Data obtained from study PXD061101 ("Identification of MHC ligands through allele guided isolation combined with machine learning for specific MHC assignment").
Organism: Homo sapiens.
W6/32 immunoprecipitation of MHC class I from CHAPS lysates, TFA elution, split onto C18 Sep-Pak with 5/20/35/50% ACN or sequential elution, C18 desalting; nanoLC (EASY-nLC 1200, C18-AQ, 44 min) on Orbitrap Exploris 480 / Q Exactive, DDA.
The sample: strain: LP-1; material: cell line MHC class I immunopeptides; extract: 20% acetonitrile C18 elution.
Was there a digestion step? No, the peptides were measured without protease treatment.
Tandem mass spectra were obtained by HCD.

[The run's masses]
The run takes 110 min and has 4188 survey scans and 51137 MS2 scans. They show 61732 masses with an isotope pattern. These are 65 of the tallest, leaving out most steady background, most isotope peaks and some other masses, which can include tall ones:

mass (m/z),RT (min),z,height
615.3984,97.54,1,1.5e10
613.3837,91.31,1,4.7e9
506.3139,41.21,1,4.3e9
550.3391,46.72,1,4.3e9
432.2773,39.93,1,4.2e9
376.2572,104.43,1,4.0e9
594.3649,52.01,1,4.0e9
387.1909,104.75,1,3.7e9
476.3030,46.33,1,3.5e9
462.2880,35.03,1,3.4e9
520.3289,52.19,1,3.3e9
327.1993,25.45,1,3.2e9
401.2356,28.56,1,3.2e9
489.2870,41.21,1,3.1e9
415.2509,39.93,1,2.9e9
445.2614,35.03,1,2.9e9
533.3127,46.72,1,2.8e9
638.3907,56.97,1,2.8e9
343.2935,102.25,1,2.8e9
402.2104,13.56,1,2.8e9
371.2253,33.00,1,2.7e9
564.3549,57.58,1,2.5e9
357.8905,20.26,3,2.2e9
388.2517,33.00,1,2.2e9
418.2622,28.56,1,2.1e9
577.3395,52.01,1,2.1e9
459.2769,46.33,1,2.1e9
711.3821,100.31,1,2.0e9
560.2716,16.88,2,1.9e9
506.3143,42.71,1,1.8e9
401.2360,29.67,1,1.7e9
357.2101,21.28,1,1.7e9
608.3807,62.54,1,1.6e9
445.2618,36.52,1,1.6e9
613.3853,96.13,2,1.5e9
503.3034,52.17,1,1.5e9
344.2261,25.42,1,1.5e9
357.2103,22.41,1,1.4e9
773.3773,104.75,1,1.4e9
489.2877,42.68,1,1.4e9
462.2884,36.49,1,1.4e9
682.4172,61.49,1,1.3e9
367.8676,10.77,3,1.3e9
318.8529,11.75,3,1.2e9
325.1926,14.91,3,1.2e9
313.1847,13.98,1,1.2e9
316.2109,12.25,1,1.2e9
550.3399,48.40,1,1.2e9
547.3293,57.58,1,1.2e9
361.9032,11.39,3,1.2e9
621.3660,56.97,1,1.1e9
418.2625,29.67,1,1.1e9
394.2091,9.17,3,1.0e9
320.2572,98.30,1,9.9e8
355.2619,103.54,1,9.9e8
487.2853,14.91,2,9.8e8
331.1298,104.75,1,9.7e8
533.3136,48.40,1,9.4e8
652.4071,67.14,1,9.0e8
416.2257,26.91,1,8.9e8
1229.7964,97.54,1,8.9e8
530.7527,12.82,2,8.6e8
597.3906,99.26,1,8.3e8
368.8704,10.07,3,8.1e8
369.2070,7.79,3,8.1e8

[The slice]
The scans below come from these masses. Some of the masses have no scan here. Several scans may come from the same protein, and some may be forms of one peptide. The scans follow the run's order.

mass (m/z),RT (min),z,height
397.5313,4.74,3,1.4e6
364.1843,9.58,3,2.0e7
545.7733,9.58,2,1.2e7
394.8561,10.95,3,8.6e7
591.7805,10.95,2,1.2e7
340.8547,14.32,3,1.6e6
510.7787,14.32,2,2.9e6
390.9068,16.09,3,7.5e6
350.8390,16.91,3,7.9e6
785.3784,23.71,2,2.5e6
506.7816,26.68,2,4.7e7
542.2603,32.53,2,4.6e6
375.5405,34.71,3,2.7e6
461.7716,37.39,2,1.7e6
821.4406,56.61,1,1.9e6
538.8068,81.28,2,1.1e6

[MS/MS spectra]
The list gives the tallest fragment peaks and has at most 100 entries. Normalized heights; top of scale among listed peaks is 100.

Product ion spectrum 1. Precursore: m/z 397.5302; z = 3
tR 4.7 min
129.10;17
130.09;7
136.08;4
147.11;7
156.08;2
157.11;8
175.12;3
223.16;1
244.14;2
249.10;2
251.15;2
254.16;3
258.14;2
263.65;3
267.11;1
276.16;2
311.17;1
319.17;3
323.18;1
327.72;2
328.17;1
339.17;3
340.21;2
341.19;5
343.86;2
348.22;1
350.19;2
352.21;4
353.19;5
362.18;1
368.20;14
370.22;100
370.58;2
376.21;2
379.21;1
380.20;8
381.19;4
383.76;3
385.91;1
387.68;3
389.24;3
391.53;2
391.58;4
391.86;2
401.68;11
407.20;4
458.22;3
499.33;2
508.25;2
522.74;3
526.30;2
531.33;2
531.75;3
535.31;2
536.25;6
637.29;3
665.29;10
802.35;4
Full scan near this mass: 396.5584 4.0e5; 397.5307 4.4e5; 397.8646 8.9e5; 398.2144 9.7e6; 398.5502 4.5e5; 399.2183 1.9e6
Peptide call: RSYEEHLEK (99%)
From: Small ribosomal subunit protein uS15m (MRPS15, P82914)
Peaks accounted for: 129.10 = y1-H2O, 401.68 = b6²⁺, 665.29 = b5, 130.09 = y1-NH3, 147.11 = y1, 536.25 = b4, 407.20 = b3, 136.08 = immonium Y, 802.35 = b6, 263.65 = y4²⁺, 522.74 = b8²⁺, 458.22 = b7²⁺, 389.24 = y3, 319.17 = y5-H2O²⁺, 637.29 = a5, 391.86 = prec-NH3³⁺, 391.53 = prec-H2O³⁺, 526.30 = y4, 276.16 = y2, 258.14 = y2-H2O, 244.14 = b2, 508.25 = a4, 379.21 = a3, 328.17 = y5²⁺

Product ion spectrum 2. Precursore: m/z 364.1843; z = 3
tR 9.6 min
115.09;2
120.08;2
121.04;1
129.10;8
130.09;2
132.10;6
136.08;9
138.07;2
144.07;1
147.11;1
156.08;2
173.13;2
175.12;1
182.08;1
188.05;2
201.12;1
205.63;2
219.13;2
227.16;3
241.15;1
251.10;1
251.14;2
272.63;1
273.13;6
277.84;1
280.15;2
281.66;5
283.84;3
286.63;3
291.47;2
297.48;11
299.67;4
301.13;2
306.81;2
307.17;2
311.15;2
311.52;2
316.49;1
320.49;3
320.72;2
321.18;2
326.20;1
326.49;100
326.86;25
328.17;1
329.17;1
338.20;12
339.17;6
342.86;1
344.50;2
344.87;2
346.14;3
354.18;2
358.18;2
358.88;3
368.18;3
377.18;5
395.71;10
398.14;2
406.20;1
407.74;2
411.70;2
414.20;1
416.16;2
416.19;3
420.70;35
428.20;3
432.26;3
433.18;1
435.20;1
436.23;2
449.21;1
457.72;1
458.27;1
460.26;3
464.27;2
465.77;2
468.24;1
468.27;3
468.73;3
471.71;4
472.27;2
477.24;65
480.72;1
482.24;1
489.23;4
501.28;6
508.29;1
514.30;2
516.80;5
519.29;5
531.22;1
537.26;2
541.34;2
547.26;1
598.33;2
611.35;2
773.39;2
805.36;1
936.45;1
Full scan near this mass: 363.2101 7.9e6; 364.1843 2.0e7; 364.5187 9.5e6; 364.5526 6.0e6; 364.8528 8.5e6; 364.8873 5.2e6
Peptide call: HYDRSGRSL (99%)
From: THO complex subunit 4 (ALYREF, Q86V81)
Peaks accounted for: 477.24 = y8²⁺, 338.20 = y6²⁺, 395.71 = y7²⁺, 136.08 = immonium Y, 273.13 = a2, 132.10 = y1, 501.28 = y5-H2O, 519.29 = y5, 471.71 = b8-NH3²⁺, 286.63 = b4²⁺, 432.26 = y4, 468.73 = y8-NH3²⁺, 428.20 = b7-NH3²⁺, 301.13 = b2, 416.16 = b3, 398.14 = b3-H2O, 773.39 = y7-NH3, 358.18 = prec-H2O³⁺, 219.13 = y2, 251.14 = y5-H2O²⁺, 201.12 = y2-H2O, 468.24 = y8-H2O²⁺, 936.45 = y8-NH3, 435.20 = int. YDR

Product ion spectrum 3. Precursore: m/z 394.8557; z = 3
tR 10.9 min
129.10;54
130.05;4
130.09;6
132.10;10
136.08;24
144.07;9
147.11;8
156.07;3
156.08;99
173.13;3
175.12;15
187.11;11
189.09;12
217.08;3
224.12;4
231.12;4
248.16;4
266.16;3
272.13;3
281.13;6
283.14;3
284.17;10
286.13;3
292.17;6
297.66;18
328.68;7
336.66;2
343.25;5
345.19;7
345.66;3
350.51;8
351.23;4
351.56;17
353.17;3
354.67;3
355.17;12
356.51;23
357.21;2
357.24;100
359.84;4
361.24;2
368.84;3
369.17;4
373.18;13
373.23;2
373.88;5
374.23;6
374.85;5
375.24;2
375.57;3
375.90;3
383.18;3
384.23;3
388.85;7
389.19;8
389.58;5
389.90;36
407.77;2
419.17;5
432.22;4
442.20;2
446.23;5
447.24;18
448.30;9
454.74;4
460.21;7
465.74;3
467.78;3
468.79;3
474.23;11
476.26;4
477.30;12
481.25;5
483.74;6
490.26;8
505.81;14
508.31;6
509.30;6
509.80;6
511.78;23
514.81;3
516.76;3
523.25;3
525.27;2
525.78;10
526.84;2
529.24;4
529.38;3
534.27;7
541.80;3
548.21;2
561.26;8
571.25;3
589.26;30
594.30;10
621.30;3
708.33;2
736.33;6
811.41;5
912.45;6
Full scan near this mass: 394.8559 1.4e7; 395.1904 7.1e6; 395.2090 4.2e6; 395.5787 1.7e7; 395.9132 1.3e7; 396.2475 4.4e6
Peptide call: DTRSEFYKH (99%)
From: Actin-related protein 2 (ACTR2, P61160)
Peaks accounted for: 156.08 = y1, 589.26 = b5, 136.08 = immonium Y, 356.51 = y8³⁺, 447.24 = y3, 297.66 = y4²⁺, 373.18 = b3, 355.17 = b3-H2O, 189.09 = a2, 474.23 = int. TRSE, 284.17 = y2, 594.30 = y4, 561.26 = a5, 389.19 = prec-NH3³⁺, 460.21 = b4, 388.85 = prec-H2O³⁺, 345.19 = a3, 534.27 = y8²⁺, 736.33 = b6, 483.74 = y7²⁺, 224.12 = y3²⁺, 432.22 = a4, 217.08 = b2, 571.25 = b5-H2O, 286.13 = b5-H2O²⁺, 266.16 = y2-H2O, 353.17 = y5-H2O²⁺, 708.33 = a6, 442.20 = b4-H2O

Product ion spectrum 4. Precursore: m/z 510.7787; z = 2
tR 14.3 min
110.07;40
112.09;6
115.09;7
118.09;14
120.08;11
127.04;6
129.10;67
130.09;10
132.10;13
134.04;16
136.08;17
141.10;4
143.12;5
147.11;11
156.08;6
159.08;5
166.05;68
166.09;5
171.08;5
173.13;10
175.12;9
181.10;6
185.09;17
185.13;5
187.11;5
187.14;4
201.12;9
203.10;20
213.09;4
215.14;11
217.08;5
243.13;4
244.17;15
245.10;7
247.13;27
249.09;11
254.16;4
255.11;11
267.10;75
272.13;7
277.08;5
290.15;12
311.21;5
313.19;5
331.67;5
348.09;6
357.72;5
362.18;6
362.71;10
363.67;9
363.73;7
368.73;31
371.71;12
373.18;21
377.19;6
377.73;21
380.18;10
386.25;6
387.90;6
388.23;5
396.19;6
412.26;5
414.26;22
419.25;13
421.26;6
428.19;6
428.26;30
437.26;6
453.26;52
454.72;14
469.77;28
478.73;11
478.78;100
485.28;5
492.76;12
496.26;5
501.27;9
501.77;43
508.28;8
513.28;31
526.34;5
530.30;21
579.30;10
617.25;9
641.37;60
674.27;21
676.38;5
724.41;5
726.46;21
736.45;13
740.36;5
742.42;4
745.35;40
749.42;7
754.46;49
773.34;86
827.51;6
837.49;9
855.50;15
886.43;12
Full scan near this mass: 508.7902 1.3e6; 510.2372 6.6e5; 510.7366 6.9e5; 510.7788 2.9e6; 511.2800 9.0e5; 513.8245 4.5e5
Peptide call: DRAAVKLTM(+15.99) (99%)
From: Colorectal mutant cancer protein (MCC, P23508)
Peaks accounted for: 478.78 = prec-CH4SO²⁺, 267.10 = y2, 166.05 = y1, 641.37 = b6, 453.26 = y8²⁺, 754.46 = b7, 501.77 = prec-H2O²⁺, 368.73 = b7-H2O²⁺, 513.28 = b5, 428.26 = b8²⁺, 726.46 = a7, 377.73 = b7²⁺, 203.10 = y2-CH4SO, 855.50 = b8, 419.25 = b8-H2O²⁺, 736.45 = b7-H2O, 249.09 = y2-H2O, 255.11 = b2-NH3, 380.18 = y3, 837.49 = b8-H2O, 508.28 = y4, 272.13 = b2, 749.42 = y7, 112.09 = immonium R-NH3, 421.26 = y8-CH4SO²⁺, 362.18 = y3-H2O, 827.51 = a8, 485.28 = a5, 496.26 = b5-NH3

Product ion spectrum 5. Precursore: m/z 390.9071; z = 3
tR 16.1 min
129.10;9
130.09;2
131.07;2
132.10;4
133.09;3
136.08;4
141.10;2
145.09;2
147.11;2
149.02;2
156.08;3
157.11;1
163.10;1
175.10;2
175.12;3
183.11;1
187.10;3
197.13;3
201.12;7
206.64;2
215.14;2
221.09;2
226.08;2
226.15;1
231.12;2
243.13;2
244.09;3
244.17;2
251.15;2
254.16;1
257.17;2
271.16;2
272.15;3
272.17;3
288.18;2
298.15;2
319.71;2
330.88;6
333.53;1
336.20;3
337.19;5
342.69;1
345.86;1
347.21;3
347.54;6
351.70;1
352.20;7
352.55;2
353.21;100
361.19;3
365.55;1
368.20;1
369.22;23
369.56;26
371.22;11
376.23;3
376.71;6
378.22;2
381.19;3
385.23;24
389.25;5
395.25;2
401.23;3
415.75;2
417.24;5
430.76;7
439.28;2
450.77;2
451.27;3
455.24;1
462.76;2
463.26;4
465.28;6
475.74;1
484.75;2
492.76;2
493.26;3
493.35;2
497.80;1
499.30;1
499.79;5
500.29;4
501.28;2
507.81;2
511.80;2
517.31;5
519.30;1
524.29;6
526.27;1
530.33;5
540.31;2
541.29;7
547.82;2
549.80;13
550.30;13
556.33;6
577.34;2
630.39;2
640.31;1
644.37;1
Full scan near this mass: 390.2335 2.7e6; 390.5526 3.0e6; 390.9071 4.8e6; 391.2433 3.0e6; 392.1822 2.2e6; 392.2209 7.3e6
Peptide call: RVRELQTRL (90%)
From: Colorectal mutant cancer protein (MCC, P23508)
Peaks accounted for: 385.23 = prec-NH3³⁺, 524.29 = b4-NH3, 517.31 = y4, 389.25 = y3, 132.10 = y1, 500.29 = y4-NH3, 630.39 = y5, 395.25 = b3-NH3, 507.81 = y8²⁺, 271.16 = b4²⁺, 511.80 = b8-NH3²⁺, 206.64 = b3²⁺, 499.30 = y4-H2O

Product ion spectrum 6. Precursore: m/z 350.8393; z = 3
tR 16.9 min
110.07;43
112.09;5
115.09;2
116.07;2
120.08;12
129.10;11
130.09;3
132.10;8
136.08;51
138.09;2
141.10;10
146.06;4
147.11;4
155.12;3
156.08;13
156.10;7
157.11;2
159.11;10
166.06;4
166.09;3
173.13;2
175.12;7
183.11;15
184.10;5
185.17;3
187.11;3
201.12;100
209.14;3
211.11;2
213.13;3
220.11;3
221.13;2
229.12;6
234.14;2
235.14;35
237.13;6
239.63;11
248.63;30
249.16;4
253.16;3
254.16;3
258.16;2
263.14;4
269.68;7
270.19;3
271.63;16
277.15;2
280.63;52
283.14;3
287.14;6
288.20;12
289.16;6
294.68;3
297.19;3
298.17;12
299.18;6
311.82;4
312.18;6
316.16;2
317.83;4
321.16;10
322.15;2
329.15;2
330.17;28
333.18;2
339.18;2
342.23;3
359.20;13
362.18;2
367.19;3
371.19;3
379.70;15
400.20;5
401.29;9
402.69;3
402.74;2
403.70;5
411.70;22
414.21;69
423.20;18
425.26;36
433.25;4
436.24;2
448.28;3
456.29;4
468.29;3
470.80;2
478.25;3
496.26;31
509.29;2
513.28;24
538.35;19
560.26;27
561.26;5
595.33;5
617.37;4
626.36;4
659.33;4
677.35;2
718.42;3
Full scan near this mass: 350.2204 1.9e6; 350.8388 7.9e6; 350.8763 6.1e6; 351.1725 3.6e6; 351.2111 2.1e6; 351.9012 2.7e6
Peptide call: DLYVHTM(+15.99)R (99%)
From: Integrator complex subunit 8 (INTS8, Q75QN2)
Peaks accounted for: 201.12 = a2, 280.63 = y4²⁺, 136.08 = immonium Y, 110.07 = immonium H, 496.26 = y4-CH4SO, 248.63 = y4-CH4SO²⁺, 330.17 = y5²⁺, 560.26 = y4, 411.70 = y6²⁺, 423.20 = y3, 271.63 = y4-H2O²⁺, 379.70 = y6-CH4SO²⁺, 359.20 = y3-CH4SO, 298.17 = y5-CH4SO²⁺, 321.16 = y5-H2O²⁺, 175.12 = y1, 229.12 = b2, 595.33 = y5-CH4SO, 400.20 = int. YVH, 112.09 = immonium R-NH3, 659.33 = y5, 402.69 = y6-H2O²⁺, 258.16 = y2-CH4SO, 322.15 = y2, 157.11 = y1-H2O, 211.11 = b2-H2O

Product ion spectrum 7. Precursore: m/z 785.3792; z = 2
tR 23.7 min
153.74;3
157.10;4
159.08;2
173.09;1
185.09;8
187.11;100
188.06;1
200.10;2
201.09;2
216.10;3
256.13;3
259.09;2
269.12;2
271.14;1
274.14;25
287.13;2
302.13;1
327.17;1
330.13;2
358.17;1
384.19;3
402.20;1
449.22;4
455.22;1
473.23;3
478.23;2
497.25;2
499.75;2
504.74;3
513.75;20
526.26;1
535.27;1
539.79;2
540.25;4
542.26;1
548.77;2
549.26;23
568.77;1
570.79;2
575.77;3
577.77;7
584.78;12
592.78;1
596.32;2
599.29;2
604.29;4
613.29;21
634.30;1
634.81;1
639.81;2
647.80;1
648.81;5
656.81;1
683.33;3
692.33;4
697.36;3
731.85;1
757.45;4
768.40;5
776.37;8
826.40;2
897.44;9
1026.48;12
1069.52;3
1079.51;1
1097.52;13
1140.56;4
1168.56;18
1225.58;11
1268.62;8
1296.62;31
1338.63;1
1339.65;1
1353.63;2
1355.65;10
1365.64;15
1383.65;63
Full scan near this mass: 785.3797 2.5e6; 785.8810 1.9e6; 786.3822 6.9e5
Peptide call: APRGDVTAEEAAGASPA (99%)
From: MARCKS-related protein (MARCKSL1, P49006)
Peaks accounted for: 187.11 = y2, 1383.65 = b15, 1296.62 = b14, 274.14 = y3, 549.26 = b11²⁺, 613.29 = b13²⁺, 513.75 = b10²⁺, 1168.56 = b12, 1365.64 = b15-H2O, 1097.52 = b11, 584.78 = b12²⁺, 1026.48 = b10, 1225.58 = b13, 1355.65 = a15, 897.44 = b9, 1268.62 = a14, 776.37 = prec-H2O²⁺, 185.09 = int. SP, 648.81 = b14²⁺, 768.40 = b8, 692.33 = b15²⁺, 540.25 = b11-H2O²⁺, 449.22 = b9²⁺, 604.29 = b13-H2O²⁺, 1140.56 = a12, 157.10 = int. SP-CO, 504.74 = b10-H2O²⁺, 216.10 = int. GAS, 384.19 = y5-H2O, 683.33 = b15-H2O²⁺, 256.13 = y3-H2O, 697.36 = b7, 575.77 = b12-H2O²⁺, 1069.52 = a11, 473.23 = y6, 287.13 = int. AGAS, 497.25 = b5, 259.09 = int. EE, 596.32 = b6, 201.09 = int. AE, 330.13 = int. AEE, 639.81 = b14-H2O²⁺, 200.10 = int. AAG, 159.08 = int. AS, 1079.51 = b11-H2O, 402.20 = y5, 526.26 = y7-H2O, 173.09 = int. TA, 302.13 = int. TAE, 731.85 = b16-H2O²⁺, 271.14 = int. AAGA, 455.22 = y6-H2O, 327.17 = y4-H2O

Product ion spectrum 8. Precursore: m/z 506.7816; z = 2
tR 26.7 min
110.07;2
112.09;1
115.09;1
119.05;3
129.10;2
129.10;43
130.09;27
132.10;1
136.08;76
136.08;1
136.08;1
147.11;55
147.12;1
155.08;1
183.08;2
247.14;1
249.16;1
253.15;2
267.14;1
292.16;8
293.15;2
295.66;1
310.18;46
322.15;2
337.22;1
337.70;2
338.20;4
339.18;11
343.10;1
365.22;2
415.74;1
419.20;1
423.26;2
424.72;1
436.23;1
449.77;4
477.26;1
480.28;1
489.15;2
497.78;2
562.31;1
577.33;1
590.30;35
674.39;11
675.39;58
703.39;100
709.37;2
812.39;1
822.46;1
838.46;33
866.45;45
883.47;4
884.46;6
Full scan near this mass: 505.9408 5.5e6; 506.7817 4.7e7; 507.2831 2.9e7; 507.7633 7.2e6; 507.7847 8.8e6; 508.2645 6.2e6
Peptide call: (-17.03)-QARPPGIYK (99%)
From: mRNA-capping enzyme (RNGTT, O60942)
Peaks accounted for: 703.39 = b7, 136.08 = immonium Y, 675.39 = a7, 147.11 = y1, 310.18 = y2, 866.45 = b8, 129.10 = y1-H2O, 590.30 = b6, 838.46 = a8, 130.09 = y1-NH3, 339.18 = b3, 674.39 = y6, 292.16 = y2-H2O, 497.78 = prec-H2O²⁺, 322.15 = b3-NH3, 293.15 = y2-NH3, 183.08 = b2, 337.70 = y6²⁺, 365.22 = int. PPGI, 423.26 = y3, 267.14 = b5²⁺, 562.31 = a6, 480.28 = y4, 155.08 = a2, 436.23 = b4, 295.66 = b6²⁺, 577.33 = y5, 112.09 = immonium R-NH3, 415.74 = y7²⁺, 424.72 = b8-H2O²⁺, 419.20 = b4-NH3

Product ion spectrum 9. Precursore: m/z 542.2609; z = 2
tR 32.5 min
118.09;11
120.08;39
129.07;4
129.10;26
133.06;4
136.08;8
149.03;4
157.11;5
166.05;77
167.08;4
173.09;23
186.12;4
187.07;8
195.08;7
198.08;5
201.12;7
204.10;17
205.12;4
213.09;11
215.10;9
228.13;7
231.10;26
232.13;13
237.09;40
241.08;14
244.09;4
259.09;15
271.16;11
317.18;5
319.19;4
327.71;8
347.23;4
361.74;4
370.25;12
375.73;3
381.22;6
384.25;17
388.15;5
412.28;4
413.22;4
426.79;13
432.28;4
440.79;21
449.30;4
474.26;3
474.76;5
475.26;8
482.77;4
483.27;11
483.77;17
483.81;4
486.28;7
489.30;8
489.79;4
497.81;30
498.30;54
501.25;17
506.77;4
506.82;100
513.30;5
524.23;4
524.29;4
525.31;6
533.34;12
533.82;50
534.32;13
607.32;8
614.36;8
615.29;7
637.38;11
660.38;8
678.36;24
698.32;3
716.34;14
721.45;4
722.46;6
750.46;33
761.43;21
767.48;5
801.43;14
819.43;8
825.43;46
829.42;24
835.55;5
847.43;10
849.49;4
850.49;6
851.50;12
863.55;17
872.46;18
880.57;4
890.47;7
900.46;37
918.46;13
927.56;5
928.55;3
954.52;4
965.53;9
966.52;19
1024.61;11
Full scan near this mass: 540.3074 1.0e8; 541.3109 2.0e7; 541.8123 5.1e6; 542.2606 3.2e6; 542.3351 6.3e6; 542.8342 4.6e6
Peptide call: EEFARTLAM(+15.99) (99%)
From: Replication factor C subunit 1 (RFC1, P35251)
Peaks accounted for: 166.05 = y1, 825.43 = y7, 237.09 = y2, 120.08 = immonium F, 900.46 = b8-H2O, 231.10 = a2, 829.42 = b7-H2O, 678.36 = y6, 173.09 = y2-CH4SO, 761.43 = y7-CH4SO, 259.09 = b2, 716.34 = b6-H2O, 241.08 = b2-H2O, 918.46 = b8, 847.43 = b7, 607.32 = y5, 614.36 = y6-CH4SO, 819.43 = a7, 890.47 = a8, 615.29 = b5-H2O, 381.22 = y7-CH4SO²⁺, 388.15 = b3-H2O, 413.22 = y7²⁺

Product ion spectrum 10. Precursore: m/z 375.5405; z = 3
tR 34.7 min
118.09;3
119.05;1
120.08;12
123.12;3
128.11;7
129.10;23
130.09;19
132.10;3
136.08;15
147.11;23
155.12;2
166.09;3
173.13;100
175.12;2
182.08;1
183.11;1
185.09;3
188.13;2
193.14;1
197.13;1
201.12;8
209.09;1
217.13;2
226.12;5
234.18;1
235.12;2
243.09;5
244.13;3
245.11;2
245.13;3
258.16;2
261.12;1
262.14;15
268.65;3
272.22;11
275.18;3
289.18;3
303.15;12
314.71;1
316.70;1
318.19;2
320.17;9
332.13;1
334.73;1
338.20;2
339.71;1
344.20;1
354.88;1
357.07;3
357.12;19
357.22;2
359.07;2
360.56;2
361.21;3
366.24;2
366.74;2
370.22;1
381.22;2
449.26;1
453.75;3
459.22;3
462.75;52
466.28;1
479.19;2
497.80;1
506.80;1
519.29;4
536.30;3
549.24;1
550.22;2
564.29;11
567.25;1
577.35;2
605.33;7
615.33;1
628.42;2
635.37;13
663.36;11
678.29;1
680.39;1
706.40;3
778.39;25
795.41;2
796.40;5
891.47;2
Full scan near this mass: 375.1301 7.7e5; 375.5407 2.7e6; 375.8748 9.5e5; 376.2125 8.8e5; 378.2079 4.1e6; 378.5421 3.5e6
Peptide call: SIYRPFVDK (99%)
From: Mitogen-activated protein kinase kinase kinase 4 (MAP3K4, Q9Y6R4)
Peaks accounted for: 173.13 = a2, 462.75 = y7²⁺, 129.10 = y1-H2O, 147.11 = y1, 130.09 = y1-NH3, 262.14 = y2, 136.08 = immonium Y, 120.08 = immonium F, 564.29 = int. YRPF, 320.17 = int. YR, 201.12 = b2, 605.33 = y5, 519.29 = y8²⁺, 459.22 = int. PFVD, 245.13 = int. PF, 361.21 = y3, 453.75 = y7-H2O²⁺, 244.13 = y2-H2O, 245.11 = y2-NH3, 217.13 = int. PF-CO, 381.22 = y6²⁺, 344.20 = int. PFV, 183.11 = b2-H2O

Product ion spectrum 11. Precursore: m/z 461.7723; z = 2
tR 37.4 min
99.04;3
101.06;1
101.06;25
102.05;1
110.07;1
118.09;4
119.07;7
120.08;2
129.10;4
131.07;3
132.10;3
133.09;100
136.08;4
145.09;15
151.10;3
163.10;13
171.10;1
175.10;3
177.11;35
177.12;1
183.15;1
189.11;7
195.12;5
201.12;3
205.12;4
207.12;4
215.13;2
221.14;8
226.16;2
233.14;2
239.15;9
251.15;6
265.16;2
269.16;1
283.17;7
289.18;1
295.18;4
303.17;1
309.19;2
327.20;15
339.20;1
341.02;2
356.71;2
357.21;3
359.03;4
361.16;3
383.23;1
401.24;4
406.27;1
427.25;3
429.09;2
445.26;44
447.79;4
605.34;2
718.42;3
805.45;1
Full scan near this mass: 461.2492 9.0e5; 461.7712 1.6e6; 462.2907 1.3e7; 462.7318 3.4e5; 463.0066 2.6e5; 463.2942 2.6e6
Peptide call: KPGPPQLSV (90%)
From: Integrator complex subunit 8 (INTS8, Q75QN2)
Peaks accounted for: 283.17 = b3, 118.09 = y1, 205.12 = y2, 718.42 = b7, 605.34 = b6, 226.16 = b2, 265.16 = b3-H2O, 805.45 = b8, 303.17 = b6²⁺

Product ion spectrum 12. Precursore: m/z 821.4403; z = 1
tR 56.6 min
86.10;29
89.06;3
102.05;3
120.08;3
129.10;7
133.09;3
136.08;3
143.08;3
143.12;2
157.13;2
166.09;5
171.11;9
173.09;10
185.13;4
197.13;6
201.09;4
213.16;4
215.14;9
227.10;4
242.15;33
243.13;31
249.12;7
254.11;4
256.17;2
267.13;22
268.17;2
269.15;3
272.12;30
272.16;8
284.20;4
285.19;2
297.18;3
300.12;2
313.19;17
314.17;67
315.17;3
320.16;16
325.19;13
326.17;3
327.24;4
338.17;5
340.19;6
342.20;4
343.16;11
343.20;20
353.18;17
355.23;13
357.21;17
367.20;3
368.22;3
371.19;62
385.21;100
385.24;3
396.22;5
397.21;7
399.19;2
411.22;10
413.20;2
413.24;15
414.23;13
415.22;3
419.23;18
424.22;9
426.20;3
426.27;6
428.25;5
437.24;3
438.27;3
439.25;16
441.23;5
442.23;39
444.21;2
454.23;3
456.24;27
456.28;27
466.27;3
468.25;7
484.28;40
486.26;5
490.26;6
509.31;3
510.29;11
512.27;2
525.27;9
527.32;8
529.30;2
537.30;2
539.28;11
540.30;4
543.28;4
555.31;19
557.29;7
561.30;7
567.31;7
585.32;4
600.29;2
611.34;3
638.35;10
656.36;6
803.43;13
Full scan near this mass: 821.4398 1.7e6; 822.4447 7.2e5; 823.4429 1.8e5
Peptide call: IEAAVATF (99%)
From: mRNA-capping enzyme (RNGTT, O60942)
Peaks accounted for: 385.21 = b4, 314.17 = b3, 371.19 = int. EAAV, 484.28 = b5, 242.15 = int. AAV, 243.13 = b2, 272.12 = int. EAA, 86.10 = immonium L/I, 456.28 = a5, 267.13 = y2, 343.20 = int. AVAT, 555.31 = b6, 419.23 = y4-H2O, 357.21 = a4, 313.19 = int. AAVA, 320.16 = y3-H2O, 803.43 = prec-H2O, 638.35 = b7-H2O, 215.14 = a2, 527.32 = a6, 272.16 = int. VAT, 561.30 = y6-H2O, 249.12 = y2-H2O, 490.26 = y5-H2O, 656.36 = b7, 338.17 = y3, 166.09 = y1, 254.11 = int. EAA-H2O, 437.24 = y4, 120.08 = immonium F, 102.05 = immonium E, 466.27 = b5-H2O, 367.20 = b4-H2O, 537.30 = b6-H2O

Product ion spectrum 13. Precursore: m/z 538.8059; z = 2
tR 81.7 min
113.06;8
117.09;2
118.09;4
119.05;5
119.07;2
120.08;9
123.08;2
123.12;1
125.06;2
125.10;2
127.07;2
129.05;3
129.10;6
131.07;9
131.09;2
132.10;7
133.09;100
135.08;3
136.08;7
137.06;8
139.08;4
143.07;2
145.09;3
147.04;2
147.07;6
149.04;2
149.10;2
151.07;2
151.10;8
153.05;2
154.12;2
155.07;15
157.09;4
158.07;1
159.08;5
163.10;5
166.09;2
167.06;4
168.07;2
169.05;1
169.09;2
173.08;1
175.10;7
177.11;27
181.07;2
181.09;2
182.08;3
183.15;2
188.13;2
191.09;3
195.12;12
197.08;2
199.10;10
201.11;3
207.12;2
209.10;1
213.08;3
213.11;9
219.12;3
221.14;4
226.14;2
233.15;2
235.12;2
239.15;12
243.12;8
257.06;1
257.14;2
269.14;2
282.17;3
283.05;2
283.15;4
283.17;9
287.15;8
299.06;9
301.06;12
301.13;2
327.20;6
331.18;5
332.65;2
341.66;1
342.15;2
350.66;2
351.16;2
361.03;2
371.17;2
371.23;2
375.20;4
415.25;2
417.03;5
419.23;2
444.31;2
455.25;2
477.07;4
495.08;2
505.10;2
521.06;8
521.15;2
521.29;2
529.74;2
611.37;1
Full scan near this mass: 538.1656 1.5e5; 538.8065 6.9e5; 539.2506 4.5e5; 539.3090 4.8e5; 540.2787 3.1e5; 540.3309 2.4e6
Peptide call: unknown

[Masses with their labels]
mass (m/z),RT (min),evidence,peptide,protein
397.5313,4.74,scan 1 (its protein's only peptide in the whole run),RSYEEHLEK,MRPS15 (rests on one peptide)
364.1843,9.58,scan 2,HYDRSGRSL,ALYREF
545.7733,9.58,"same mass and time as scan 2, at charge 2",HYDRSGRSL,ALYREF
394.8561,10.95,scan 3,DTRSEFYKH,ACTR2
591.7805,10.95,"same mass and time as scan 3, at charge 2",DTRSEFYKH,ACTR2
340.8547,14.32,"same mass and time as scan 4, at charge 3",DRAAVKLTM(+15.99),MCC
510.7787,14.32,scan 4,DRAAVKLTM(+15.99),MCC
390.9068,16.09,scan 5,RVRELQTRL,MCC
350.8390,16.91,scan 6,DLYVHTM(+15.99)R,INTS8
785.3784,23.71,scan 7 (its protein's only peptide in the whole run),APRGDVTAEEAAGASPA,MARCKSL1 (rests on one peptide)
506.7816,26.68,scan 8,(-17.03)-QARPPGIYK,RNGTT
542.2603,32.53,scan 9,EEFARTLAM(+15.99),RFC1
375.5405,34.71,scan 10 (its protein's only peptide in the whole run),SIYRPFVDK,MAP3K4 (rests on one peptide)
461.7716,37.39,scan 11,KPGPPQLSV,INTS8
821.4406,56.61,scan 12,IEAAVATF,RNGTT
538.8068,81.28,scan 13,unknown,-

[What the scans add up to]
- Scans 4 and 5: 2 peptides of Colorectal mutant cancer protein (MCC, P23508). These scans cover residues 276-284 and 579-587 of its 829 residues.
- Scans 6 and 11: 2 peptides of Integrator complex subunit 8 (INTS8, Q75QN2). These scans cover residues 165-173 and 211-218 of its 995 residues.
- Scans 8 and 12: 2 peptides of mRNA-capping enzyme (RNGTT, O60942). These scans cover residues 149-156 and 158-166 of its 597 residues.